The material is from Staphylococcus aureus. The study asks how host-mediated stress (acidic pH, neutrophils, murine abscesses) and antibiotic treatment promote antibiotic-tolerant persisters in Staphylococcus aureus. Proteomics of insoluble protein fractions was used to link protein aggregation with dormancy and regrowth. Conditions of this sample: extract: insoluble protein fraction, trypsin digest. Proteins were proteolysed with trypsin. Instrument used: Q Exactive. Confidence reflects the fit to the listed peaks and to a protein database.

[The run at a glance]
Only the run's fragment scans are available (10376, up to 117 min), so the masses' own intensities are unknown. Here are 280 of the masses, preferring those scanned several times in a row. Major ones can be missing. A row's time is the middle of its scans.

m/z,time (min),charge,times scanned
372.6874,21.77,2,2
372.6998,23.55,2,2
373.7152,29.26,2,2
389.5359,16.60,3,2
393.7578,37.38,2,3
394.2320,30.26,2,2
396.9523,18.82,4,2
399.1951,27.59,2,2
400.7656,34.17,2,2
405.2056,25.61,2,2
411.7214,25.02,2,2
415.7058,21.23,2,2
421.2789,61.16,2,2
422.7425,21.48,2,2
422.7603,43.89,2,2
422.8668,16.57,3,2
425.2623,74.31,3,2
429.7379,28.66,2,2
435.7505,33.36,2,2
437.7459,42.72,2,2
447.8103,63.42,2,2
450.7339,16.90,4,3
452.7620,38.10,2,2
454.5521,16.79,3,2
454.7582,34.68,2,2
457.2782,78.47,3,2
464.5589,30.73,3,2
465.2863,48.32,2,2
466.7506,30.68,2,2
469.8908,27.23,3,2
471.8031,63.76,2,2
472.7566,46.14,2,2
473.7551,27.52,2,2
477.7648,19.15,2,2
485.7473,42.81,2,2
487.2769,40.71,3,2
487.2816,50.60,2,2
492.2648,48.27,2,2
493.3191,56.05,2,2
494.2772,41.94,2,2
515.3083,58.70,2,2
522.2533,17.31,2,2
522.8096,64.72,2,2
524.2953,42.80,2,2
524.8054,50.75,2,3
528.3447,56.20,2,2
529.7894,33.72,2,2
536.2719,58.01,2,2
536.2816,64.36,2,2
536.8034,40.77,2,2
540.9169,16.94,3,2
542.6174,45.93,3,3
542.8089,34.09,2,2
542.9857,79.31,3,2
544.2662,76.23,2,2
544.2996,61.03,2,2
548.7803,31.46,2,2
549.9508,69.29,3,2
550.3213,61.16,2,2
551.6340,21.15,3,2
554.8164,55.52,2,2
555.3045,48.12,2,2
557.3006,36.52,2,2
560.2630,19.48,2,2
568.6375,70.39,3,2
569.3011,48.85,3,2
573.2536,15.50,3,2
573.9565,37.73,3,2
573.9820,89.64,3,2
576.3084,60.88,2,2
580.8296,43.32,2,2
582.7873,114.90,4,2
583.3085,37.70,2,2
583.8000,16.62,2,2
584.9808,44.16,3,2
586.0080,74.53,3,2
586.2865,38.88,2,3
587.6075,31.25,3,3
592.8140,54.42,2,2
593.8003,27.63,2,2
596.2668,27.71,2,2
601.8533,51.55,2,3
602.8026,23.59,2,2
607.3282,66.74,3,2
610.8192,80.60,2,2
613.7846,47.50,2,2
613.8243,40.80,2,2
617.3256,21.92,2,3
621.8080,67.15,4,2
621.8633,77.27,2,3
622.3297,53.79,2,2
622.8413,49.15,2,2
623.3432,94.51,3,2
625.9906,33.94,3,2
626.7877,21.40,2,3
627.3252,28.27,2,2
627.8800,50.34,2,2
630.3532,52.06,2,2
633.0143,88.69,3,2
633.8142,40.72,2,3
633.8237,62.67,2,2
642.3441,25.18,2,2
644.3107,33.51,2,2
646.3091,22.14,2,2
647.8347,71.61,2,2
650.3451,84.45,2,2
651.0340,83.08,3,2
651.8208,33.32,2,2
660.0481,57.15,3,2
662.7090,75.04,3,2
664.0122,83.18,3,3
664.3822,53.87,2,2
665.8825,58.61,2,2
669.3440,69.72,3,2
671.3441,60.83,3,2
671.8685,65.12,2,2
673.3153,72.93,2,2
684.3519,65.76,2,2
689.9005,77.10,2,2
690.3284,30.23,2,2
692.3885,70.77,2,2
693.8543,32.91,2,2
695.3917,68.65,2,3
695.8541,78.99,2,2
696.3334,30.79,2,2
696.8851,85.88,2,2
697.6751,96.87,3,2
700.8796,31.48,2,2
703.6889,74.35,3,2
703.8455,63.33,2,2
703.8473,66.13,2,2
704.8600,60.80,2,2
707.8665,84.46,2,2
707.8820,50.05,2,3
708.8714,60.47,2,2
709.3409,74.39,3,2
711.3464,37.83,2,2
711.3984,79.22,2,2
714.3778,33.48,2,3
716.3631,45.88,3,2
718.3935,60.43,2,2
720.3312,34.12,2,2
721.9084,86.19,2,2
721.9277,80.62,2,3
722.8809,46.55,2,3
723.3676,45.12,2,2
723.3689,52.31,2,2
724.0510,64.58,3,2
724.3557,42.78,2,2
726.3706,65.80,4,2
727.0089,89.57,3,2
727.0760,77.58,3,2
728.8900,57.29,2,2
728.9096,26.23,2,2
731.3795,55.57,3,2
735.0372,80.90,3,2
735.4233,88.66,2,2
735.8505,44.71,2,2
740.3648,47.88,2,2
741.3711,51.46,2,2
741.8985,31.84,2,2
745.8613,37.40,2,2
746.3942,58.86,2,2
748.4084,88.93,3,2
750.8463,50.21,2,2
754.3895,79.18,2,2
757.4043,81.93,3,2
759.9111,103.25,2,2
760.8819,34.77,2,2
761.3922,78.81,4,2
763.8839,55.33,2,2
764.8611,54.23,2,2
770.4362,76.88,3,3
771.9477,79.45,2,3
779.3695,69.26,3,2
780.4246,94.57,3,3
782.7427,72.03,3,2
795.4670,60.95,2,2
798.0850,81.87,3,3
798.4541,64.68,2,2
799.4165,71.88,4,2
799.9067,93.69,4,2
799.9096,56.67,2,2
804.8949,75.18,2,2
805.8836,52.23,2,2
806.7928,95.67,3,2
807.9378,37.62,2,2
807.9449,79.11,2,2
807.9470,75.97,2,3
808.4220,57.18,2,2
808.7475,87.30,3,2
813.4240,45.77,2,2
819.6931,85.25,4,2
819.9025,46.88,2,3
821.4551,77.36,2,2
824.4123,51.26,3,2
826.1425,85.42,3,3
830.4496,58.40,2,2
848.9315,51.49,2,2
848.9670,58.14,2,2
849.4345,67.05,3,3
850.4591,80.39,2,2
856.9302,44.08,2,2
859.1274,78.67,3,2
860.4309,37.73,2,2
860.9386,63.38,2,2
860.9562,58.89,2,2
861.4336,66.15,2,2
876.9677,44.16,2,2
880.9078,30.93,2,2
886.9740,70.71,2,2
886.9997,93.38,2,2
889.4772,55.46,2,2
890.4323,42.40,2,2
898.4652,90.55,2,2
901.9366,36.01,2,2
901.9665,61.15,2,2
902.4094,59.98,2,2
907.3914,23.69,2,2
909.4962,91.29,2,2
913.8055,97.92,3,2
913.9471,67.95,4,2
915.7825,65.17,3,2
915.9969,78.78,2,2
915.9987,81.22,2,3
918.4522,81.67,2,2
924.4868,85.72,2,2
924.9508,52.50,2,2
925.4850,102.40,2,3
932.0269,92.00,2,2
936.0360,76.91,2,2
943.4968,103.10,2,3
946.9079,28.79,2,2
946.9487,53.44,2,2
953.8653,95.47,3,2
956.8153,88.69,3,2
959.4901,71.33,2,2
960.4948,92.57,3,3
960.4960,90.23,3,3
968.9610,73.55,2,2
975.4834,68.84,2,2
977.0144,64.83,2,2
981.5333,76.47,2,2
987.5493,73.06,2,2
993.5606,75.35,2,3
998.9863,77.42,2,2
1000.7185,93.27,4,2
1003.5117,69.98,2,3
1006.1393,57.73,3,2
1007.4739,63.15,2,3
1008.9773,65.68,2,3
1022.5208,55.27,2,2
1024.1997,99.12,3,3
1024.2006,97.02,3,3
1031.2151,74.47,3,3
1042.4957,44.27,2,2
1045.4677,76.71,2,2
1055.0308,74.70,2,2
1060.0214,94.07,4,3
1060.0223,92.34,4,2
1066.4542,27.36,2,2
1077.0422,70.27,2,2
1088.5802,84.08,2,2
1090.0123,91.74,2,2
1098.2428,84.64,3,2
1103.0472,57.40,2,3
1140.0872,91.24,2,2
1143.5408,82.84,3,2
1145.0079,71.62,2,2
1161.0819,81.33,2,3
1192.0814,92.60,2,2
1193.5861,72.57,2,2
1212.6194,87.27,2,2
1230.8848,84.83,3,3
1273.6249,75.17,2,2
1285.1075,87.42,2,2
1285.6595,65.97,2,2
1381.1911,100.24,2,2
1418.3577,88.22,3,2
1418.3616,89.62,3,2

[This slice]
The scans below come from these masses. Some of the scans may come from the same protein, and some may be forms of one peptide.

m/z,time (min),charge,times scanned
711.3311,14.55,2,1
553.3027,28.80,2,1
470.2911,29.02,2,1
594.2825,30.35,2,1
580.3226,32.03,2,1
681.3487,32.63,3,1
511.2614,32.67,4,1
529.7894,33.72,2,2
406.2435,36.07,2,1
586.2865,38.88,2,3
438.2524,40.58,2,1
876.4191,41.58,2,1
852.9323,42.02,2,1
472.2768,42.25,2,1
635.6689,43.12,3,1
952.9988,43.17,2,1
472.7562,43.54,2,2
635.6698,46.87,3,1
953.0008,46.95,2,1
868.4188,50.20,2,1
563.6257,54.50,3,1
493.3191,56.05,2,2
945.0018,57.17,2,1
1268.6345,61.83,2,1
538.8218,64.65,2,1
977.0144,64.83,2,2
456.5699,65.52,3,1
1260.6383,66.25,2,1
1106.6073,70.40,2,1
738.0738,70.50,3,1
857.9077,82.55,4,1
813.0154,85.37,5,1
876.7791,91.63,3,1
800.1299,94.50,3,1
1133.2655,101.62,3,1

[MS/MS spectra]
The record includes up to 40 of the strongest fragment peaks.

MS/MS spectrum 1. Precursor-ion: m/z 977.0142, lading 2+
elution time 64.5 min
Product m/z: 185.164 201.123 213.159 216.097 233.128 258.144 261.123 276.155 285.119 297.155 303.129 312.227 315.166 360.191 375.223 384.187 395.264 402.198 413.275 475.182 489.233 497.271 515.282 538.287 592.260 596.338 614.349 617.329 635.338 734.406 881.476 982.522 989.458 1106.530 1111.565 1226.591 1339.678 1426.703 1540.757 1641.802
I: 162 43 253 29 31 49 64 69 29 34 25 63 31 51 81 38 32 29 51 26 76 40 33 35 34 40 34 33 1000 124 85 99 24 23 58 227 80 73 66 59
Suggested sequence: VIVTNSIDETFVPYVEK (prob. 99%)
Source protein: Pyruvate kinase (pyk, Q99TG5)
Peak labels: 276.16 y2, 375.22 y3, 538.29 y4, 635.34 y5, 734.41 y6, 881.48 y7, 982.52 y8, 1111.57 y9, 1226.59 y10, 1339.68 y11, 1426.70 y12, 1540.76 y13, 1641.80 y14, 213.16 b2, 312.23 b3, 413.28 b4, 614.35 b6, 258.14 y2-H2O, 617.33 y5-H2O, 395.26 b4-H2O, 596.34 b6-H2O, 185.16 a2, 201.12 VT internal, 216.10 TN internal, 233.13 PY-CO internal, 261.12 PY internal, 285.12 TNS-H2O internal, 297.16 VTN-H2O internal, 303.13 TNS internal, 315.17 VTN internal, 360.19 VPY internal, 402.20 VTNS internal, 489.23 PYVE internal

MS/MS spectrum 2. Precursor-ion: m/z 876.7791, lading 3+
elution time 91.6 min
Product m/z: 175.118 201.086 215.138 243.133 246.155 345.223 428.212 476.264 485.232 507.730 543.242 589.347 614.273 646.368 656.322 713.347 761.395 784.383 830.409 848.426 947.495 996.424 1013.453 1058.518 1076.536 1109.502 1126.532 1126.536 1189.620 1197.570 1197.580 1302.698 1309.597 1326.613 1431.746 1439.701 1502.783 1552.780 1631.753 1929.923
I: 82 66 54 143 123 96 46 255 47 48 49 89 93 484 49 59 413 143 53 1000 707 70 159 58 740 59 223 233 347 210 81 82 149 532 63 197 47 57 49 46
Suggested sequence: IENQEGIDNIAEILEVSDGLMVAR (prob. 99%)
Source protein: Pyruvate kinase (pyk, Q99TG5)
Peak labels: 175.12 y1, 246.16 y2, 345.22 y3, 476.26 y4, 589.35 y5, 646.37 y6, 761.40 y7, 848.43 y8, 947.50 y9, 1076.54 y10, 1189.62 y11, 1302.70 y12, 1431.75 y13, 1502.78 y14, 243.13 b2, 485.23 b4, 614.27 b5, 784.38 b7, 1013.45 b9, 1126.54 b10, 1197.57 b11, 1326.61 b12, 1439.70 b13, 1552.78 b14, 830.41 y8-H2O, 1058.52 y10-H2O, 996.42 b9-NH3, 1109.50 b10-NH3, 1309.60 b12-NH3, 215.14 a2, 201.09 AE internal, 428.21 QEGI internal

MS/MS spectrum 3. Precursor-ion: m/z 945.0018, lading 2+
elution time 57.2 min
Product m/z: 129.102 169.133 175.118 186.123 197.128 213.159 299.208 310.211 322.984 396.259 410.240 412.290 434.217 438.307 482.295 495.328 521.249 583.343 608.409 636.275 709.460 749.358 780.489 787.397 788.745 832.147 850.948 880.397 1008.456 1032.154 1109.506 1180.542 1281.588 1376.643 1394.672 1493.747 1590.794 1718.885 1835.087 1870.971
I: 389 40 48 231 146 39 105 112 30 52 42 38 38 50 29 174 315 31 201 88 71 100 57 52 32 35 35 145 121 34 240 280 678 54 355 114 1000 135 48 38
Suggested sequence: LGKPVITATQMLDSMQR (prob. 99%)
Source protein: Pyruvate kinase (pyk, Q99TG5)
Peak labels: 175.12 y1, 434.22 y3, 521.25 y4, 636.28 y5, 749.36 y6, 880.40 y7, 1008.46 y8, 1109.51 y9, 1180.54 y10, 1281.59 y11, 1394.67 y12, 1493.75 y13, 1590.79 y14, 1718.89 y15, 299.21 b3, 396.26 b4, 495.33 b5, 608.41 b6, 709.46 b7, 780.49 b8, 850.95 y15-H2O(2+), 169.13 PV-CO internal, 186.12 GK internal, 197.13 PV internal, 213.16 VI internal, 310.21 PVI internal, 438.31 KPVI internal, 482.30 PVITA internal, 583.34 PVITAT internal

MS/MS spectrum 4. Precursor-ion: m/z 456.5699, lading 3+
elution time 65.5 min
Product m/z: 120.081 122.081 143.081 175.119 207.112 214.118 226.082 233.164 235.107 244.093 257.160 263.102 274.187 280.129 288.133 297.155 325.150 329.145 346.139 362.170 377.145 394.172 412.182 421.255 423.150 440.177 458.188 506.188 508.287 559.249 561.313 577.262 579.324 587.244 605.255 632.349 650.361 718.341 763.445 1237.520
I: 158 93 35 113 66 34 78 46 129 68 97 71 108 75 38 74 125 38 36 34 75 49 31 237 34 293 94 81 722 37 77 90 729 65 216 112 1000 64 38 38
Suggested sequence: ENVDFIAASFVR (prob. 99%)
Source protein: Pyruvate kinase (pyk, Q99TG5)
Peak labels: 175.12 y1, 274.19 y2, 421.26 y3, 508.29 y4, 579.32 y5, 650.36 y6, 763.45 y7, 244.09 b2, 458.19 b4, 605.26 b5, 718.34 b6, 257.16 y2-NH3, 561.31 y5-H2O, 632.35 y6-H2O, 226.08 b2-H2O, 325.15 b3-H2O, 440.18 b4-H2O, 587.24 b5-H2O, 577.26 a5, 143.08 AA internal, 207.11 SF-CO internal, 214.12 NV internal, 235.11 SF internal, 263.10 DF internal, 329.15 NVD internal, 362.17 VDF internal, 120.08 imm. F

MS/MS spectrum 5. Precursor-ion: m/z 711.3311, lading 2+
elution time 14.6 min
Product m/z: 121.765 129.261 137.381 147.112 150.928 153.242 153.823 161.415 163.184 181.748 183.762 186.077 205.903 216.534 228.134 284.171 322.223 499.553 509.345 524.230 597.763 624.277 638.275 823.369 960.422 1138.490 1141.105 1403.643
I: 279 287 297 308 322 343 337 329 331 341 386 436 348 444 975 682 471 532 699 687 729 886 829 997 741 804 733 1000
Suggested sequence: LNFSHGSHEEHK (prob. 99%)
Source protein: Pyruvate kinase (pyk, Q99TG5)
Peak labels: 147.11 y1, 284.17 y2, 823.37 y7, 960.42 y8, 524.23 y9(2+), 597.76 y10(2+), 228.13 b2, 1138.49 b10, 638.28 b11(2+)

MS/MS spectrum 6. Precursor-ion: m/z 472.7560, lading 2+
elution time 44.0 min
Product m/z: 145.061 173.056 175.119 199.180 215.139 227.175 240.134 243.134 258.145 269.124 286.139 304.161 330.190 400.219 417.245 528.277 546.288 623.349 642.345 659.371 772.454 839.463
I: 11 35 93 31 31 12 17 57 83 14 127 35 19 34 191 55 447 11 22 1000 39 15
Suggested sequence: DGIIELER (prob. 99%)
Source protein: Pyruvate kinase (pyk, Q99TG5)
Peak labels: 175.12 y1, 304.16 y2, 417.25 y3, 546.29 y4, 659.37 y5, 330.19 y5(2+), 772.45 y6, 173.06 b2, 286.14 b3, 400.22 y3-NH3, 528.28 y4-H2O, 642.35 y5-NH3, 145.06 a2, 258.15 a3, 199.18 II-CO internal, 215.14 IE-CO internal, 227.18 II internal, 243.13 IE internal

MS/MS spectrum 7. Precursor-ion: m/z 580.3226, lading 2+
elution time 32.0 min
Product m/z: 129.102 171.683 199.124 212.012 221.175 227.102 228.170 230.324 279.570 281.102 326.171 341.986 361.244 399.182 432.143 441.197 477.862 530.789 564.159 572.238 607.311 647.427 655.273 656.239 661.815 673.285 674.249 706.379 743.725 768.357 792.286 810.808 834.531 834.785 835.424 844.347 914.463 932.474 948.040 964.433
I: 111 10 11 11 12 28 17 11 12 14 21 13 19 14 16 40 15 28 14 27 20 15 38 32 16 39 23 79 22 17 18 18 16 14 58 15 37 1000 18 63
Suggested sequence: VKPEVDMTIK (prob. 99%)
Source protein: HTH-type transcriptional regulator SarS (sarS, Q7A2Y8)
Peak labels: 361.24 y3, 607.31 y5, 706.38 y6, 835.42 y7, 932.47 y8, 530.79 y9(2+), 228.17 b2, 129.10 y1-H2O, 914.46 y8-H2O, 326.17 b6-NH3(2+), 227.10 PE internal, 441.20 PEVD internal, 572.24 PEVDM internal, 673.29 PEVDMT internal

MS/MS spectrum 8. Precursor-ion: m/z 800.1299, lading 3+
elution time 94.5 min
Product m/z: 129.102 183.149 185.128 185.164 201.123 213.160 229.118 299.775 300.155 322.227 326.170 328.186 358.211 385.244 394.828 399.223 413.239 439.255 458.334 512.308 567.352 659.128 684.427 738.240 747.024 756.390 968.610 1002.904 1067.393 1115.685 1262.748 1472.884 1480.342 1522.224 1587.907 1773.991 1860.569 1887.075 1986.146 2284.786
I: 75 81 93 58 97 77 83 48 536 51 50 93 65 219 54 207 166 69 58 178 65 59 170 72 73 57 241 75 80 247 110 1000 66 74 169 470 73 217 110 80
Suggested sequence: LADIVLWDPIFFGVKPELVVK (prob. 99%)
Source protein: Urease subunit alpha (ureC, P67403)
Peak labels: 458.33 y4, 684.43 y6, 968.61 y9, 1115.69 y10, 1262.75 y11, 1472.88 y13, 1587.91 y14, 1773.99 y15, 1887.08 y16, 1986.15 y17, 185.13 b2, 300.16 b3, 413.24 b4, 512.31 b5, 129.10 y1-H2O, 385.24 a4, 185.16 IV-CO internal, 201.12 DI-CO internal, 213.16 IV internal, 229.12 DI internal, 326.17 DPI internal, 328.19 DIV internal, 358.21 PIF internal, 399.22 ADIV internal, 439.26 PELV internal

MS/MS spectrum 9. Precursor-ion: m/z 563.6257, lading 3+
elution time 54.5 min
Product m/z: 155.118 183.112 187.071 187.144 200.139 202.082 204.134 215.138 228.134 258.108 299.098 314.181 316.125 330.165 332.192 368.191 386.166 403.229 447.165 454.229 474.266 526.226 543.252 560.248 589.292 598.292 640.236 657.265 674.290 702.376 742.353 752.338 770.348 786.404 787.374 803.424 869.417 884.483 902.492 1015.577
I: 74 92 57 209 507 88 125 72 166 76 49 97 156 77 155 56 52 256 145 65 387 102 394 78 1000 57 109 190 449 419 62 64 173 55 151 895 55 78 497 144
Suggested sequence: NISNNMLVTIDAAQGK (prob. 99%)
Source protein: Pyruvate kinase (pyk, Q99TG5)
Peak labels: 204.13 y2, 332.19 y3, 403.23 y4, 474.27 y5, 589.29 y6, 702.38 y7, 803.42 y8, 902.49 y9, 1015.58 y10, 228.13 b2, 543.25 b5, 674.29 b6, 787.37 b7, 314.18 y3-H2O, 786.40 y8-NH3, 884.48 y9-H2O, 526.23 b5-NH3, 657.27 b6-NH3, 770.35 b7-NH3, 869.42 b8-NH3, 200.14 a2, 187.07 DA internal, 187.14 TI-CO internal, 202.08 SN internal, 215.14 TI internal, 258.11 DAA internal, 316.13 SNN internal, 330.17 TID internal, 386.17 DAAQ internal, 447.17 SNNM internal

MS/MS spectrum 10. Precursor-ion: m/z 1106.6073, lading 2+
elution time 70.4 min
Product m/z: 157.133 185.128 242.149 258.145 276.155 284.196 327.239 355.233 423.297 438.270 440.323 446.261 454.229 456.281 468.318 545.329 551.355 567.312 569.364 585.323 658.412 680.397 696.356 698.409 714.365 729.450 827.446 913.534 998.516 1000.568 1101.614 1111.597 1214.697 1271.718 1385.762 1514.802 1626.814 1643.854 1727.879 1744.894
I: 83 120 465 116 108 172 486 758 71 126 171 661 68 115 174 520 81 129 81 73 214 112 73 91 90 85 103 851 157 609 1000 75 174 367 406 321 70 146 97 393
Suggested sequence: ALGLITEENGITSPSAIVGLEK (prob. 99%)
Source protein: Pyruvate kinase (pyk, Q99TG5)
Peak labels: 276.16 y2, 446.26 y4, 545.33 y5, 658.41 y6, 729.45 y7, 913.53 y9, 1000.57 y10, 1101.61 y11, 1214.70 y12, 1271.72 y13, 1385.76 y14, 1514.80 y15, 1643.85 y16, 1744.89 y17, 185.13 b2, 242.15 b3, 355.23 b4, 468.32 b5, 569.36 b6, 698.41 b7, 827.45 b8, 998.52 b10, 1111.60 b11, 258.15 y2-H2O, 1626.81 y16-NH3, 1727.88 y17-NH3, 551.36 b6-H2O, 680.40 b7-H2O, 157.13 a2, 327.24 a4, 440.32 a5, 284.20 LGL internal

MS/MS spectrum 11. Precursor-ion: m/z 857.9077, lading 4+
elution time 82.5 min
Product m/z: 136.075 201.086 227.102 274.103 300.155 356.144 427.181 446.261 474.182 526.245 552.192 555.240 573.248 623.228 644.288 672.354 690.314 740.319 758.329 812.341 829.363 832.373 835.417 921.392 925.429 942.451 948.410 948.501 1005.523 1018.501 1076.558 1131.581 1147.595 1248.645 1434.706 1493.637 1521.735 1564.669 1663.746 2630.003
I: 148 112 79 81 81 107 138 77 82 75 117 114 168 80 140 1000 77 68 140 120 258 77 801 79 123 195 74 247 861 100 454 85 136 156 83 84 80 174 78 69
Suggested sequence: AEASDVANAIYDGTDAVMLSGETAAGLYPEEAVK (prob. 99%)
Source protein: Pyruvate kinase (pyk, Q99TG5)
Peak labels: 446.26 y4, 672.35 y6, 835.42 y7, 948.50 y8, 1005.52 y9, 1076.56 y10, 1147.60 y11, 1248.65 y12, 1434.71 y14, 1521.74 y15, 201.09 b2, 474.18 b5, 573.25 b6, 644.29 b7, 758.33 b8, 829.36 b9, 942.45 b10, 1493.64 b15, 1564.67 b16, 1663.75 b17, 555.24 b6-H2O, 740.32 b8-H2O, 812.34 b9-NH3, 925.43 b10-NH3, 227.10 PE internal, 274.10 ASD internal, 300.16 EAV internal, 356.14 PEE internal, 427.18 PEEA internal, 526.25 PEEAV internal, 136.08 imm. Y

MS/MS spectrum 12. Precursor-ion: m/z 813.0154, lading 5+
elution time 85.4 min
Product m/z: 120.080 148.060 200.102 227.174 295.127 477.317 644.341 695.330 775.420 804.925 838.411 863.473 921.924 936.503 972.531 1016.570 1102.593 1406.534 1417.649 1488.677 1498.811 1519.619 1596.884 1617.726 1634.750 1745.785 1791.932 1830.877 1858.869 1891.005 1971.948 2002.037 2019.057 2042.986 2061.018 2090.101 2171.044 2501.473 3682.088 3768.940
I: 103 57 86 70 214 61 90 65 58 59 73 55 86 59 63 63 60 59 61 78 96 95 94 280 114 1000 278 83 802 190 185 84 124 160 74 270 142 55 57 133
Suggested sequence: ILIHMDDAQQDHAEQLLAQVNQLLADKDHLHLVFE (prob. 90%)
Source protein: HTH-type transcriptional regulator SarS (sarS, Q7A2Y8)
Peak labels: 148.06 y1, 295.13 y2, 644.34 y5, 775.42 y13(2+), 1791.93 y15, 1891.01 y16, 2019.06 y17, 2090.10 y18, 227.17 b2, 477.32 b4, 838.41 b7, 1417.65 b12, 1488.68 b13, 1617.73 b14, 1745.79 b15, 1858.87 b16, 1971.95 b17, 2042.99 b18, 2171.04 b19, 2002.04 y17-NH3, 1830.88 a16, 200.10 AQ internal, 120.08 imm. F

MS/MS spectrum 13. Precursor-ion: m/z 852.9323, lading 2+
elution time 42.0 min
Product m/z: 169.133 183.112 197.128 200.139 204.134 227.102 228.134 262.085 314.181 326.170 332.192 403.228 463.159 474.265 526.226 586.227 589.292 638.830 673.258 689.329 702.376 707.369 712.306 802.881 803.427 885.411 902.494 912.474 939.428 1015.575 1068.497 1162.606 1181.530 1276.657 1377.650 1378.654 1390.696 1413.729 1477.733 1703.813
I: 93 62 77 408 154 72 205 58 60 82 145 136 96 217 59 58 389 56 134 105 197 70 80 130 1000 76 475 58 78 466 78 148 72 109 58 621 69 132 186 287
Against scan 9, this peptide measures about 15.99 Da heavier. The peaks in common include that scan's y3, y4, y5, y6, y7, y8, y9 and y10.
Suggested sequence: NISNNM[Oxidation]LVTIDAAQGK (prob. 99%)
Source protein: Pyruvate kinase (pyk, Q99TG5)
Peak labels: 204.13 y2, 332.19 y3, 403.23 y4, 474.27 y5, 589.29 y6, 702.38 y7, 803.43 y8, 902.49 y9, 1015.58 y10, 1162.61 y11, 1276.66 y12, 638.83 y12(2+), 1390.70 y13, 1477.73 y14, 228.13 b2, 314.18 y3-H2O, 1413.73 y14-CH4SO, 526.23 b5-NH3, 673.26 b6-NH3, 885.41 b8-NH3, 200.14 a2, 262.09 NM[Oxidation] internal, 463.16 SNNM[Oxidation] internal
Likely co-fragmented peptide: VPEPVNQNIYEMNR (2+, m/z 851.91): 197.13 b2, 326.17 b3, 712.31 y5, 939.43 y7, 1181.53 y9, 1377.65 y11

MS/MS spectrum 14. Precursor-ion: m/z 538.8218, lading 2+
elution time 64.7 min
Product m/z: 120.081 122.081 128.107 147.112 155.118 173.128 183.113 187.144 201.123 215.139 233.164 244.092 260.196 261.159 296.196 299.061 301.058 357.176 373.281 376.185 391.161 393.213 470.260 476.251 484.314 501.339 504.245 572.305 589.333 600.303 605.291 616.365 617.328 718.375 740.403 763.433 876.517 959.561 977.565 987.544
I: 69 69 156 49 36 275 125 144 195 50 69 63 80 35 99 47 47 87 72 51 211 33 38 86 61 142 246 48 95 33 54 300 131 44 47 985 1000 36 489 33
Suggested sequence: VTLFDQIIK (prob. 99%)
Source protein: HTH-type transcriptional regulator SarS (sarS, Q7A2Y8)
Peak labels: 147.11 y1, 260.20 y2, 373.28 y3, 501.34 y4, 616.37 y5, 763.43 y6, 876.52 y7, 977.57 y8, 201.12 b2, 484.31 y4-NH3, 959.56 y8-H2O, 183.11 b2-H2O, 296.20 b3-H2O, 173.13 a2, 187.14 TL-CO internal, 215.14 TL internal, 233.16 LF-CO internal, 244.09 DQ internal, 261.16 LF internal, 357.18 DQI internal, 376.19 LFD internal, 391.16 FDQ internal, 470.26 DQII internal, 504.25 LFDQ internal, 120.08 imm. F

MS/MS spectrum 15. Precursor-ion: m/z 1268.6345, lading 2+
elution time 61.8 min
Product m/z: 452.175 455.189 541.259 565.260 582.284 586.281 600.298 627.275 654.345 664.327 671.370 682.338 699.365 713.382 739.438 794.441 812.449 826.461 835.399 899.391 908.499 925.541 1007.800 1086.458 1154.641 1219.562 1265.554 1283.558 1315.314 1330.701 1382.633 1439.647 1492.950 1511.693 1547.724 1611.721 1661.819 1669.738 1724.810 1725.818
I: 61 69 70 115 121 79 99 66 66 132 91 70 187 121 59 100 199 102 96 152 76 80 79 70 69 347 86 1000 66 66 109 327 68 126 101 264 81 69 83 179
Suggested sequence: VSNGDLIIITAGVPTGETGTTNM[Oxidation]MK (prob. 45%); else VSNGDLIIITAGVPTGETGTTNMM[Oxidation]K (prob. 45%)
Source protein: Pyruvate kinase (pyk, Q99TG5)
Peak labels, taking the likeliest candidate: 899.39 y8, 1283.56 y12, 1382.63 y13, 1439.65 y14, 1611.72 y16, 1724.81 y17, 586.28 b6, 699.37 b7, 812.45 b8, 925.54 b9, 1154.64 b12, 835.40 y8-CH4SO, 1219.56 y12-CH4SO, 1265.55 y12-H2O, 1547.72 y16-CH4SO, 455.19 b5-H2O, 682.34 b7-NH3, 794.44 b8-H2O, 908.50 b9-NH3, 671.37 a7

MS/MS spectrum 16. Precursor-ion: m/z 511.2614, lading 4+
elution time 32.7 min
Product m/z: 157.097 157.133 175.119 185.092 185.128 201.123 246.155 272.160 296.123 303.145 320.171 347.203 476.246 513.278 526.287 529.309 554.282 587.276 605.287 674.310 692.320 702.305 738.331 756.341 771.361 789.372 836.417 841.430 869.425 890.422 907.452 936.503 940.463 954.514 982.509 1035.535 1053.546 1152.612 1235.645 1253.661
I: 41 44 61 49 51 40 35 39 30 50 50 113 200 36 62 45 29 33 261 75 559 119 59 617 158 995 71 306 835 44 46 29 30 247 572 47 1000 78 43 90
Suggested sequence: YRPHSDIIAVTPSEETAR (prob. 99%)
Source protein: Pyruvate kinase (pyk, Q99TG5)
Peak labels: 175.12 y1, 246.16 y2, 347.20 y3, 476.25 y4, 605.29 y5, 303.15 y5(2+), 692.32 y6, 789.37 y7, 890.42 y8, 320.17 b2, 554.28 b4, 756.34 b6, 869.43 b7, 982.51 b8, 1053.55 b9, 1152.61 b10, 1253.66 b11, 587.28 y5-H2O, 674.31 y6-H2O, 771.36 y7-H2O, 738.33 b6-H2O, 1035.54 b9-H2O, 1235.65 b11-H2O, 526.29 a4, 841.43 a7, 954.51 a8, 157.10 PS-CO internal, 157.13 IA-CO internal, 185.09 PS internal, 185.13 IA internal, 201.12 VT internal, 272.16 AVT internal

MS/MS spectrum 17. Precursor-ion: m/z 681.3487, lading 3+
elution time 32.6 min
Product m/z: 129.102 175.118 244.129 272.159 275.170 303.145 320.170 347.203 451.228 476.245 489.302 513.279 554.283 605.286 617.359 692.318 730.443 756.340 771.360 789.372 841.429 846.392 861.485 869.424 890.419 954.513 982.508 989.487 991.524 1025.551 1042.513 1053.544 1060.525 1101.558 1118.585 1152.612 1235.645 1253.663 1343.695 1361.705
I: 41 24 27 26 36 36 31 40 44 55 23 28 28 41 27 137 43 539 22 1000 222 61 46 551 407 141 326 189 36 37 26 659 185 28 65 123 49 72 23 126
Same neutral mass as scan 16, in a different charge state and at about the same time. Recurring here: that scan's y1, y3, y4, y5, y5(2+), y6, y7 and y8.
Suggested sequence: YRPHSDIIAVTPSEETAR (prob. 99%)
Source protein: Pyruvate kinase (pyk, Q99TG5)
Peak labels: 175.12 y1, 347.20 y3, 476.25 y4, 605.29 y5, 303.15 y5(2+), 692.32 y6, 789.37 y7, 890.42 y8, 989.49 y9, 1060.53 y10, 320.17 b2, 554.28 b4, 756.34 b6, 869.42 b7, 982.51 b8, 1053.54 b9, 1152.61 b10, 1253.66 b11, 771.36 y7-H2O, 1042.51 y10-H2O, 1235.65 b11-H2O, 841.43 a7, 954.51 a8, 1025.55 a9, 272.16 AVT internal

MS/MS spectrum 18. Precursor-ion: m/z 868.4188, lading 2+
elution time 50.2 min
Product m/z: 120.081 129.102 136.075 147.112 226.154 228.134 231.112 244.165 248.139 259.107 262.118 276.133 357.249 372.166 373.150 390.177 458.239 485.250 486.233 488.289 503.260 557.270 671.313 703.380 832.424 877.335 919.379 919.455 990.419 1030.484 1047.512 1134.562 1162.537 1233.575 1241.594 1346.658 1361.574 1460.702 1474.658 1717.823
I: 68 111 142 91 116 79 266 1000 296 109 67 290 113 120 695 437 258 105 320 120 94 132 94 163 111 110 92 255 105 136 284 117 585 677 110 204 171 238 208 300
Suggested sequence: QFNLADQSESQMIPK (prob. 99%)
Source protein: HTH-type transcriptional regulator SarS (sarS, Q7A2Y8)
Peak labels: 147.11 y1, 244.17 y2, 357.25 y3, 488.29 y4, 703.38 y6, 832.42 y7, 919.46 y8, 1047.51 y9, 1162.54 y10, 1233.58 y11, 1346.66 y12, 1460.70 y13, 276.13 b2, 390.18 b3, 503.26 b4, 129.10 y1-H2O, 226.15 y2-H2O, 1030.48 y9-NH3, 259.11 b2-NH3, 372.17 b3-H2O, 373.15 b3-NH3, 485.25 b4-H2O, 486.23 b4-NH3, 557.27 b5-NH3, 671.31 b6-H2O, 1361.57 b12-H2O, 1474.66 b13-H2O, 248.14 a2, 228.13 NL internal, 262.12 FN internal, 120.08 imm. F

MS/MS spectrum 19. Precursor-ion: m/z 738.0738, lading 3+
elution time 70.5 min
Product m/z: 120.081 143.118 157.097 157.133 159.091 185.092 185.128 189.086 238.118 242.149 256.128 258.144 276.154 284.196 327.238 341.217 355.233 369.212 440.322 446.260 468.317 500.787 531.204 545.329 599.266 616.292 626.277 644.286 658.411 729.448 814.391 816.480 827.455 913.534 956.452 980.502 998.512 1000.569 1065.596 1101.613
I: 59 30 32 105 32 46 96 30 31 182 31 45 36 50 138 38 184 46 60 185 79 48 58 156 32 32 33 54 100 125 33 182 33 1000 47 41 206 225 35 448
Same neutral mass as scan 10, at another charge and at about the same time. Shared peaks include scan 10's y2, y4, y5, y6, y7, y9, y10 and y11.
Suggested sequence: ALGLITEENGITSPSAIVGLEK (prob. 99%)
Source protein: Pyruvate kinase (pyk, Q99TG5)
Peak labels: 276.15 y2, 446.26 y4, 545.33 y5, 658.41 y6, 729.45 y7, 816.48 y8, 913.53 y9, 1000.57 y10, 500.79 y10(2+), 1101.61 y11, 185.13 b2, 242.15 b3, 355.23 b4, 468.32 b5, 827.46 b8, 998.51 b10, 258.14 y2-H2O, 980.50 b10-H2O, 157.13 a2, 327.24 a4, 440.32 a5, 157.10 VG internal, 185.09 SP internal, 189.09 TS internal, 238.12 PSA-H2O internal, 256.13 PSA internal, 284.20 LGL internal, 341.22 AIVG internal, 369.21 PSAI internal

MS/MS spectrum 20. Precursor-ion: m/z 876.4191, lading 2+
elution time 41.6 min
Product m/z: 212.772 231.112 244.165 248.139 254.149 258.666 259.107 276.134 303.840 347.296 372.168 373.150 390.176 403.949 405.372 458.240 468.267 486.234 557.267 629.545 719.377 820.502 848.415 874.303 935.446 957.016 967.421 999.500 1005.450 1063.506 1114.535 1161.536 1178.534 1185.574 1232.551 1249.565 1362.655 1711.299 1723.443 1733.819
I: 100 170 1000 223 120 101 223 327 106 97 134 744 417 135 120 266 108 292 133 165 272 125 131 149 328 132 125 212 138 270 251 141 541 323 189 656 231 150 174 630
Against scan 18, the neutral mass is about 16.00 Da heavier. Recurring here: scan 18's b2, b3 and y2. Shifted by that mass: that scan's y6 to 719.38, y7 to 848.42, y8 to 935.45, y9 to 1063.51, y10 to 1178.53.
Suggested sequence: QFNLADQSESQM[Oxidation]IPK (prob. 99%)
Source protein: HTH-type transcriptional regulator SarS (sarS, Q7A2Y8)
Peak labels: 244.17 y2, 719.38 y6, 848.42 y7, 935.45 y8, 1063.51 y9, 1178.53 y10, 1249.57 y11, 1362.66 y12, 276.13 b2, 390.18 b3, 1114.54 y10-CH4SO, 1185.57 y11-CH4SO, 1232.55 y11-NH3, 259.11 b2-NH3, 372.17 b3-H2O, 373.15 b3-NH3, 486.23 b4-NH3, 557.27 b5-NH3, 248.14 a2

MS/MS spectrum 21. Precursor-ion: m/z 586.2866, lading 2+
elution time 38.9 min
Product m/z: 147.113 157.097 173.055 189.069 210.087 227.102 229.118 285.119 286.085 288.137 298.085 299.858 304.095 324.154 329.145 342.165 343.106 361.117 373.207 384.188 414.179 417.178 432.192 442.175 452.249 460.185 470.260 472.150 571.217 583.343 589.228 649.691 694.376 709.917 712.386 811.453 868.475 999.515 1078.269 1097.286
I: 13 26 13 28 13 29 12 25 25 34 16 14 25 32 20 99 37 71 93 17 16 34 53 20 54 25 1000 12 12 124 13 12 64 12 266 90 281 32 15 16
Suggested sequence: GDMGVEIPPEK (prob. 99%)
Source protein: Pyruvate kinase (pyk, Q99TG5)
Peak labels: 147.11 y1, 373.21 y3, 470.26 y4, 583.34 y5, 712.39 y6, 811.45 y7, 868.48 y8, 999.52 y9, 173.06 b2, 304.10 b3, 361.12 b4, 460.19 b5, 589.23 b6, 452.25 y4-H2O, 694.38 y6-H2O, 286.09 b3-H2O, 343.11 b4-H2O, 442.18 b5-H2O, 571.22 b6-H2O, 432.19 a5, 157.10 GV internal, 189.07 MG internal, 227.10 PE internal, 229.12 VE internal, 288.14 MGV internal, 324.15 PPE internal, 417.18 MGVE internal

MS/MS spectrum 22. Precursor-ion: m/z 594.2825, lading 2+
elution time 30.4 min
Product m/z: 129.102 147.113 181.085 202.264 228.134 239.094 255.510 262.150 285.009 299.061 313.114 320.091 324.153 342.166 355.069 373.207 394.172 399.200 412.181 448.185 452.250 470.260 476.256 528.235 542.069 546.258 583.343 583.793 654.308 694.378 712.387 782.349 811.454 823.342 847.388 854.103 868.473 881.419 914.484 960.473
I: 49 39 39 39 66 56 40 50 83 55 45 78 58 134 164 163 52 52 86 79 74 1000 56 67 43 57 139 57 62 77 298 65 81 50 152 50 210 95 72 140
Relative to scan 21, this peptide measures about 15.99 Da heavier. Recurring here: scan 21's y1, y3, y4, y5, y6, y7 and y8. Shifted by that mass: that scan's b3 to 320.09.
Suggested sequence: GDM[Oxidation]GVEIPPEK (prob. 99%)
Source protein: Pyruvate kinase (pyk, Q99TG5)
Peak labels: 147.11 y1, 373.21 y3, 470.26 y4, 583.34 y5, 712.39 y6, 811.45 y7, 868.47 y8, 320.09 b3, 129.10 y1-H2O, 452.25 y4-H2O, 694.38 y6-H2O, 313.11 b4-CH4SO, 412.18 b5-CH4SO, 654.31 b7-CH4SO, 324.15 PPE internal

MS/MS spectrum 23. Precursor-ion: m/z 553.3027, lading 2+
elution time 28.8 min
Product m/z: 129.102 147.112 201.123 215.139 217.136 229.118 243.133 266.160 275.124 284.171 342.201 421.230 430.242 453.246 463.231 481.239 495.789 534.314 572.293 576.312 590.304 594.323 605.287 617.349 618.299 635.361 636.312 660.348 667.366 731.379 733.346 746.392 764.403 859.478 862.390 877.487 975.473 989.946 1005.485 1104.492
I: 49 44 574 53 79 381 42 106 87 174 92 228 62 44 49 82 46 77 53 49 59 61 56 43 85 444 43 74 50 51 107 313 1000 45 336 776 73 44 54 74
Suggested sequence: DLIETIHHK (prob. 99%)
Source protein: HTH-type transcriptional regulator SarS (sarS, Q7A2Y8)
Peak labels: 147.11 y1, 284.17 y2, 421.23 y3, 534.31 y4, 635.36 y5, 764.40 y6, 877.49 y7, 495.79 y8(2+), 229.12 b2, 342.20 b3, 572.29 b5, 129.10 y1-H2O, 266.16 y2-H2O, 617.35 y5-H2O, 746.39 y6-H2O, 859.48 y7-H2O, 430.24 y7-H2O(2+), 667.37 b6-H2O, 201.12 a2, 215.14 TI internal, 243.13 IE internal, 275.12 HH internal, 481.24 ETIH internal

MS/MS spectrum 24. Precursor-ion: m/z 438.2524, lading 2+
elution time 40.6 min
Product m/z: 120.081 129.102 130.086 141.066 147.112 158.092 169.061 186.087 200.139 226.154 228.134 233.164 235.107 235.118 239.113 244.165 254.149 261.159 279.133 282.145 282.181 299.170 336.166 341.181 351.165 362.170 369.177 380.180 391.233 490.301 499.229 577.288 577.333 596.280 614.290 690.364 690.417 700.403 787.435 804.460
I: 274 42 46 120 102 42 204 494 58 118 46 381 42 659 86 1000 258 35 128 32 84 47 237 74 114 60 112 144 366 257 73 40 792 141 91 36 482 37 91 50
Suggested sequence: ANISVFPK (prob. 99%)
Source protein: Pyruvate kinase (pyk, Q99TG5)
Peak labels: 147.11 y1, 244.17 y2, 391.23 y3, 490.30 y4, 577.33 y5, 690.42 y6, 804.46 y7, 186.09 b2, 299.17 b3, 129.10 y1-H2O, 130.09 y1-NH3, 226.15 y2-H2O, 787.44 y7-NH3, 169.06 b2-NH3, 282.15 b3-NH3, 369.18 b4-NH3, 158.09 a2, 200.14 NI-CO internal, 228.13 NI internal, 120.08 imm. F

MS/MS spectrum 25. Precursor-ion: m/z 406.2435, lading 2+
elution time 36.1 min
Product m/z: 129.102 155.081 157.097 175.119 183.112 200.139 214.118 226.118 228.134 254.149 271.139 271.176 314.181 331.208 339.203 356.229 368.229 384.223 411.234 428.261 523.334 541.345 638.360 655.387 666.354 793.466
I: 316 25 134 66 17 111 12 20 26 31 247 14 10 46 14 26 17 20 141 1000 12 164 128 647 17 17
Suggested sequence: GVNLPGVR (prob. 99%)
Source protein: Pyruvate kinase (pyk, Q99TG5)
Peak labels: 175.12 y1, 331.21 y3, 428.26 y4, 541.35 y5, 271.18 y5(2+), 655.39 y6, 157.10 b2, 271.14 b3, 384.22 b4, 314.18 y3-NH3, 411.23 y4-NH3, 638.36 y6-NH3, 129.10 a2, 356.23 a4, 155.08 PG internal, 200.14 NL-CO internal, 214.12 VN internal, 228.13 NL internal, 254.15 PGV internal

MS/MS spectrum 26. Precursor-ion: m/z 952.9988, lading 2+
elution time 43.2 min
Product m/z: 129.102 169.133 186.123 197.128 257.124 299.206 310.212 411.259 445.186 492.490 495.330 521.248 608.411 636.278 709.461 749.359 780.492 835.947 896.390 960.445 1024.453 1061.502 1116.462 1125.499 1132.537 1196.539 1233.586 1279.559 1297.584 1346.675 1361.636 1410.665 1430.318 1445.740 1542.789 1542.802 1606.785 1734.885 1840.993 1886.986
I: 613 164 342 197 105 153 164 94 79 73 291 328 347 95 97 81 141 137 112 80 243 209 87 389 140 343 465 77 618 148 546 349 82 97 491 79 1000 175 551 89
Against scan 3, the neutral mass is about 15.99 Da heavier. The peaks in common include that scan's b3, b5, b6, b7, b8, y4, y5 and y6. Moved by the same mass: that scan's y7 to 896.39, y8 to 1024.45, y9 to 1125.50, y10 to 1196.54, y11 to 1297.58.
Suggested sequence: LGKPVITATQM[Oxidation]LDSMQR (prob. 99%)
Source protein: Pyruvate kinase (pyk, Q99TG5)
Peak labels: 521.25 y4, 636.28 y5, 749.36 y6, 896.39 y7, 1024.45 y8, 1125.50 y9, 1196.54 y10, 1297.58 y11, 1410.67 y12, 1606.79 y14, 1734.89 y15, 299.21 b3, 495.33 b5, 608.41 b6, 709.46 b7, 780.49 b8, 1061.50 y9-CH4SO, 1132.54 y10-CH4SO, 1233.59 y11-CH4SO, 1346.68 y12-CH4SO, 1445.74 y13-CH4SO, 1542.79 y14-CH4SO, 169.13 PV-CO internal, 186.12 GK internal, 197.13 PV internal, 310.21 PVI internal, 411.26 PVIT internal

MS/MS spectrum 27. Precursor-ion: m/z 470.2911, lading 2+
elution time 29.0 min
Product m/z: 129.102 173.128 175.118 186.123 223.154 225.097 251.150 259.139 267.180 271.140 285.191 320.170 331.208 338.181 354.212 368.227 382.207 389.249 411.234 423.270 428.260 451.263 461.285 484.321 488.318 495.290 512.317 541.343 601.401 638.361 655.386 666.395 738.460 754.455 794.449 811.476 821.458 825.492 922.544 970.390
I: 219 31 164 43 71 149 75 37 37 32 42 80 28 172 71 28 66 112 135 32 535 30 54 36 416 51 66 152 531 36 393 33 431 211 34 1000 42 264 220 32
Against scan 25, the neutral mass is about 128.10 Da heavier. The peaks in common include that scan's y1, y3, y4, y5 and y6. Moved by the same mass: scan 25's b2 to 285.19 (b3 here), b4 to 512.32 (b5 here).
Suggested sequence: KGVNLPGVR (prob. 99%)
Source protein: Pyruvate kinase (pyk, Q99TG5)
Peak labels: 175.12 y1, 331.21 y3, 428.26 y4, 541.34 y5, 655.39 y6, 754.46 y7, 811.48 y8, 186.12 b2, 285.19 b3, 512.32 b5, 666.40 b7, 411.23 y4-NH3, 638.36 y6-NH3, 794.45 y8-NH3, 267.18 b3-H2O, 382.21 b4-NH3, 495.29 b5-NH3, 484.32 a5, 461.29 prec-H2O(2+), 271.14 GVN internal

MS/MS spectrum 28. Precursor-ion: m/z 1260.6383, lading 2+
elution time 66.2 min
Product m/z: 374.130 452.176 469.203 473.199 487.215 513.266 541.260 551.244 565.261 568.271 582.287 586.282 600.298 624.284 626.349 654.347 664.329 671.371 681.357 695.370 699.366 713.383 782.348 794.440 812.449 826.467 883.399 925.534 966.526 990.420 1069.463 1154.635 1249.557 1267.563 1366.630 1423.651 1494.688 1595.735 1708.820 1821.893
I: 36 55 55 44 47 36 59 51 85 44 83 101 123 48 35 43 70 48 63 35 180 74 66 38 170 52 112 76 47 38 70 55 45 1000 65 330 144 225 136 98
Suggested sequence: VSNGDLIIITAGVPTGETGTTNMMK (prob. 99%)
Source protein: Pyruvate kinase (pyk, Q99TG5)
Peak labels: 624.28 y5, 782.35 y7, 883.40 y8, 1069.46 y10, 1267.56 y12, 1366.63 y13, 1423.65 y14, 1494.69 y15, 1595.74 y16, 1708.82 y17, 1821.89 y18, 473.20 b5, 586.28 b6, 699.37 b7, 812.45 b8, 925.53 b9, 1154.64 b12, 1249.56 y12-H2O, 568.27 b6-H2O, 681.36 b7-H2O, 794.44 b8-H2O, 671.37 a7, 374.13 SNGD internal

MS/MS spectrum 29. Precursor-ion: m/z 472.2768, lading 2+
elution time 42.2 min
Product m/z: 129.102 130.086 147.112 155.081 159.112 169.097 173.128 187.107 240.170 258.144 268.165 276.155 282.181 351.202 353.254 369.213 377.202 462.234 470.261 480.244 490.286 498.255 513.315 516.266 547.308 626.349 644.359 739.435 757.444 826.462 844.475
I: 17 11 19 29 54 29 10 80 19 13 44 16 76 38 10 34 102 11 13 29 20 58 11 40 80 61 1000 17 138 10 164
Suggested sequence: VSLPGITEK (prob. 99%)
Source protein: Pyruvate kinase (pyk, Q99TG5)
Peak labels: 147.11 y1, 276.16 y2, 377.20 y3, 490.29 y4, 547.31 y5, 644.36 y6, 757.44 y7, 844.48 y8, 187.11 b2, 129.10 y1-H2O, 130.09 y1-NH3, 258.14 y2-H2O, 626.35 y6-H2O, 739.44 y7-H2O, 826.46 y8-H2O, 169.10 b2-H2O, 282.18 b3-H2O, 159.11 a2, 155.08 PG internal, 268.17 LPG internal, 369.21 PGIT internal, 498.26 PGITE internal

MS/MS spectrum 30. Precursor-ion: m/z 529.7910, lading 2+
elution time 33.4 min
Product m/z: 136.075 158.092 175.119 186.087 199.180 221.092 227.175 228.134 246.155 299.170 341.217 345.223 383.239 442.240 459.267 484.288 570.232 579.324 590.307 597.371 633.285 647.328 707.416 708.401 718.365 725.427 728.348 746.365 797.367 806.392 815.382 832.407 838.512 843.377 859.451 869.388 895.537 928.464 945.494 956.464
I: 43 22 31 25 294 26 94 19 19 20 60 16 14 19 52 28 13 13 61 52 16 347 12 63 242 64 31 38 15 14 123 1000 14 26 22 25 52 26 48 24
Suggested sequence: LINAGMNVAR (prob. 99%)
Source protein: Pyruvate kinase (pyk, Q99TG5)
Peak labels: 175.12 y1, 246.16 y2, 345.22 y3, 459.27 y4, 590.31 y5, 647.33 y6, 718.37 y7, 832.41 y8, 945.49 y9, 227.18 b2, 341.22 b3, 158.09 y1-NH3, 442.24 y4-NH3, 815.38 y8-NH3, 928.46 y9-NH3, 199.18 a2, 186.09 NA internal, 228.13 IN internal, 299.17 INA internal
Likely co-fragmented peptide: YGIQLTHVK (2+, m/z 529.80): 221.09 b2, 383.24 y3, 484.29 y4, 597.37 y5, 725.43 y6, 838.51 y7, 895.54 y8

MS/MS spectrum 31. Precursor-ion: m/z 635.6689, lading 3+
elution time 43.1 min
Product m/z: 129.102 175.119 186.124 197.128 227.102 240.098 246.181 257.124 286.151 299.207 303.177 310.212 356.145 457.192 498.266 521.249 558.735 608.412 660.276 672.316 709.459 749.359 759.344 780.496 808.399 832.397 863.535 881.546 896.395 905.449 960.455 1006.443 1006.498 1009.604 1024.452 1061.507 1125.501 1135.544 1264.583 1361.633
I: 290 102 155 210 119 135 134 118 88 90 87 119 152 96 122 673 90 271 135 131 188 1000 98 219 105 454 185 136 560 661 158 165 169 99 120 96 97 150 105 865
The same neutral mass as scan 26, at another charge and at about the same time. Recurring here: that scan's b6, b7, b8, y4, y6, y7, y8 and y9.
Suggested sequence: LGKPVITATQM[Oxidation]LDSMQR (prob. 99%)
Source protein: Pyruvate kinase (pyk, Q99TG5)
Peak labels: 175.12 y1, 303.18 y2, 521.25 y4, 749.36 y6, 896.40 y7, 1024.45 y8, 1125.50 y9, 299.21 b3, 608.41 b6, 709.46 b7, 780.50 b8, 881.55 b9, 1009.60 b10, 286.15 y2-NH3, 832.40 y7-CH4SO, 960.46 y8-CH4SO, 1006.44 y8-H2O, 1061.51 y9-CH4SO, 863.54 b9-H2O, 186.12 GK internal, 197.13 PV internal, 310.21 PVI internal

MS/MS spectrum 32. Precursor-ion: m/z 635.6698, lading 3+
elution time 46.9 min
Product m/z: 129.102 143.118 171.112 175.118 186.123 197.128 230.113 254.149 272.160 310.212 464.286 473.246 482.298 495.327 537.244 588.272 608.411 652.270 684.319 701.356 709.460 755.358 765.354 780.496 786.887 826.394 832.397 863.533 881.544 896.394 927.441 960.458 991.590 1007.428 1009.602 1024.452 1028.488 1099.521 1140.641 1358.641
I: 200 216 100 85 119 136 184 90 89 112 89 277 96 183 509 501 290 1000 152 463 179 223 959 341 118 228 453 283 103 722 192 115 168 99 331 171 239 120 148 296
The same precursor as scan 31, but 4 min later. A modification may sit on another residue here, which would move the fragments between the two sites. The peaks in common include scan 31's b6, b7, b8, b9, b10, y1, y7 and y8.
Suggested sequence: LGKPVITATQMLDSM[Oxidation]QR (prob. 99%)
Source protein: Pyruvate kinase (pyk, Q99TG5)
Peak labels: 175.12 y1, 537.24 y4, 652.27 y5, 765.35 y6, 896.39 y7, 1024.45 y8, 171.11 b2, 495.33 b5, 608.41 b6, 709.46 b7, 780.50 b8, 881.54 b9, 1009.60 b10, 1140.64 b11, 473.25 y4-CH4SO, 588.27 y5-CH4SO, 701.36 y6-CH4SO, 832.40 y7-CH4SO, 960.46 y8-CH4SO, 1007.43 y8-NH3, 863.53 b9-H2O, 991.59 b10-H2O, 143.12 a2, 186.12 GK internal, 197.13 PV internal, 230.11 TQ internal, 310.21 PVI internal, 482.30 PVITA internal

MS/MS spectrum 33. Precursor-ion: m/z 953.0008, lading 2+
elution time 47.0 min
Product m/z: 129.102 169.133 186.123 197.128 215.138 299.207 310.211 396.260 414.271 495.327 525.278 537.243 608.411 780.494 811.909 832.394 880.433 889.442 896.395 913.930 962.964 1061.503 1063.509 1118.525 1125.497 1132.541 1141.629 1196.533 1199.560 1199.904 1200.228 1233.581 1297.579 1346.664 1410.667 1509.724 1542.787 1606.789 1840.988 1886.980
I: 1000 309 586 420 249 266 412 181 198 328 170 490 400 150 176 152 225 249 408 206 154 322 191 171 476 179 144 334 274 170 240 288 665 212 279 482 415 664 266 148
Same neutral mass as scan 32, in a different charge state and at about the same time. The peaks in common include scan 32's b5, b6, b8, y4 and y7.
Suggested sequence: LGKPVITATQMLDSM[Oxidation]QR (prob. 99%)
Source protein: Pyruvate kinase (pyk, Q99TG5)
Peak labels: 537.24 y4, 896.40 y7, 1125.50 y9, 1196.53 y10, 1297.58 y11, 1410.67 y12, 1509.72 y13, 1606.79 y14, 299.21 b3, 396.26 b4, 495.33 b5, 608.41 b6, 780.49 b8, 832.39 y7-CH4SO, 1061.50 y9-CH4SO, 1132.54 y10-CH4SO, 1233.58 y11-CH4SO, 1346.66 y12-CH4SO, 1542.79 y14-CH4SO, 169.13 PV-CO internal, 186.12 GK internal, 197.13 PV internal, 215.14 IT internal, 310.21 PVI internal

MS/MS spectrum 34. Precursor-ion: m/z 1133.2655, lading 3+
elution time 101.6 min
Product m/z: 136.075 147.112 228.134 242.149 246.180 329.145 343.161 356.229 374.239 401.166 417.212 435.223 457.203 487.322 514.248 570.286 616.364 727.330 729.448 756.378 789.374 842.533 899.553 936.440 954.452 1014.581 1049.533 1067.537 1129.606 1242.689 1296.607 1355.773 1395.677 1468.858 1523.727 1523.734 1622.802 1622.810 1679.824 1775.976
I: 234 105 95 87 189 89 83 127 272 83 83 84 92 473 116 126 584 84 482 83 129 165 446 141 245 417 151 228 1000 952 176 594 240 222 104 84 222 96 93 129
Suggested sequence: FSVTYENLINDVQVGSYILLDDGLIELQVK (prob. 99%)
Source protein: Pyruvate kinase (pyk, Q99TG5)
Peak labels: 147.11 y1, 246.18 y2, 374.24 y3, 487.32 y4, 616.36 y5, 729.45 y6, 842.53 y7, 899.55 y8, 1014.58 y9, 1129.61 y10, 1242.69 y11, 1355.77 y12, 1468.86 y13, 1775.98 y16, 435.22 b4, 727.33 b6, 954.45 b8, 1067.54 b9, 1296.61 b11, 1395.68 b12, 1523.73 b13, 1622.80 b14, 1679.82 b15, 356.23 y3-H2O, 417.21 b4-H2O, 936.44 b8-H2O, 1049.53 b9-H2O, 228.13 NL internal, 242.15 LQ internal, 329.15 NDV internal, 343.16 IND internal, 401.17 LDDG internal, 457.20 NDVQ internal, 136.08 imm. Y

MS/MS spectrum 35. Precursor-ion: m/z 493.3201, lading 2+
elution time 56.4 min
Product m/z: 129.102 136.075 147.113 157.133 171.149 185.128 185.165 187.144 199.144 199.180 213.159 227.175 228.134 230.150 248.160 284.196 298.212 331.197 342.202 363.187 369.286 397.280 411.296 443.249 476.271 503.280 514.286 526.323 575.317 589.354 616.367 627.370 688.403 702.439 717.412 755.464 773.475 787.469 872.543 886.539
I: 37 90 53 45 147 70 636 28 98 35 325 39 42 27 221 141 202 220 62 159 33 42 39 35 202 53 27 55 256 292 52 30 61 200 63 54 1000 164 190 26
Suggested sequence: IVAILLDTK (prob. 99%)
Source protein: Pyruvate kinase (pyk, Q99TG5)
Peak labels: 147.11 y1, 248.16 y2, 363.19 y3, 476.27 y4, 589.35 y5, 702.44 y6, 773.48 y7, 872.54 y8, 213.16 b2, 284.20 b3, 397.28 b4, 129.10 y1-H2O, 230.15 y2-H2O, 755.46 y7-H2O, 185.17 a2, 369.29 a4, 157.13 AI-CO internal, 185.13 AI internal, 199.18 IL-CO internal, 227.18 IL internal, 298.21 AIL internal, 342.20 LLD internal, 411.30 AILL internal, 443.25 LLDT internal

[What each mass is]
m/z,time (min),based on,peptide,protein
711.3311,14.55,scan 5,LNFSHGSHEEHK,pyk
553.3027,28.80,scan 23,DLIETIHHK,sarS
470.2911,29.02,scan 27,KGVNLPGVR,pyk
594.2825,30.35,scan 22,GDM[Oxidation]GVEIPPEK,pyk
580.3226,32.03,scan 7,VKPEVDMTIK,sarS
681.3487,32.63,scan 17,YRPHSDIIAVTPSEETAR,pyk
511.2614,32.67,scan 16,YRPHSDIIAVTPSEETAR,pyk
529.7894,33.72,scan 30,LINAGMNVAR,pyk
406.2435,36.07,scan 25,GVNLPGVR,pyk
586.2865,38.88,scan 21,GDMGVEIPPEK,pyk
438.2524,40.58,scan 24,ANISVFPK,pyk
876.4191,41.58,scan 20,QFNLADQSESQM[Oxidation]IPK,sarS
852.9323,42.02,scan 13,NISNNM[Oxidation]LVTIDAAQGK,pyk
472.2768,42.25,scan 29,VSLPGITEK,pyk
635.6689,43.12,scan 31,LGKPVITATQM[Oxidation]LDSMQR,pyk
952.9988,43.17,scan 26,LGKPVITATQM[Oxidation]LDSMQR,pyk
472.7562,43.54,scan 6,DGIIELER,pyk
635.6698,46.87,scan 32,LGKPVITATQMLDSM[Oxidation]QR,pyk
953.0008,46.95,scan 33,LGKPVITATQMLDSM[Oxidation]QR,pyk
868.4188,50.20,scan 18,QFNLADQSESQMIPK,sarS
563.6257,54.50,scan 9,NISNNMLVTIDAAQGK,pyk
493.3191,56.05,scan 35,IVAILLDTK,pyk
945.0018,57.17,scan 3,LGKPVITATQMLDSMQR,pyk
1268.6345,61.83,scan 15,VSNGDLIIITAGVPTGETGTTNM[Oxidation]MK (site uncertain),pyk
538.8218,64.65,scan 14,VTLFDQIIK,sarS
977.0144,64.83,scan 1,VIVTNSIDETFVPYVEK,pyk
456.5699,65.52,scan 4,ENVDFIAASFVR,pyk
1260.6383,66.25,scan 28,VSNGDLIIITAGVPTGETGTTNMMK,pyk
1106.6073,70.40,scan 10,ALGLITEENGITSPSAIVGLEK,pyk
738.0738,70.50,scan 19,ALGLITEENGITSPSAIVGLEK,pyk
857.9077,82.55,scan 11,AEASDVANAIYDGTDAVMLSGETAAGLYPEEAVK,pyk
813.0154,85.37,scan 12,ILIHMDDAQQDHAEQLLAQVNQLLADKDHLHLVFE,sarS
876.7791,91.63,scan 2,IENQEGIDNIAEILEVSDGLMVAR,pyk
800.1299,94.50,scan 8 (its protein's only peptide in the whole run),LADIVLWDPIFFGVKPELVVK,ureC (rests on one peptide)
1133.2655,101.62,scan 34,FSVTYENLINDVQVGSYILLDDGLIELQVK,pyk

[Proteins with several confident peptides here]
- Scans 1, 2, 3, 4, 5, 6, 9, 10, 11, 13, 15, 16, 17, 19, 21, 22, 24, 25, 26, 27, 28, 29, 30, 31, 32, 33, 34 and 35: 19 peptides of Pyruvate kinase (pyk, Q99TG5). These scans cover residues 23-44, 60-68, 79-86, 104-133, 156-173, 184-195, 212-254, 269-285, 292-325, 391-408, 444-468, 509-547 and 561-576 of its 585 residues.
- Scans 7, 12, 14, 18, 20 and 23: 5 peptides of HTH-type transcriptional regulator SarS (sarS, Q7A2Y8). These scans cover residues 26-35, 108-131, 179-187 and 216-250 of its 250 residues.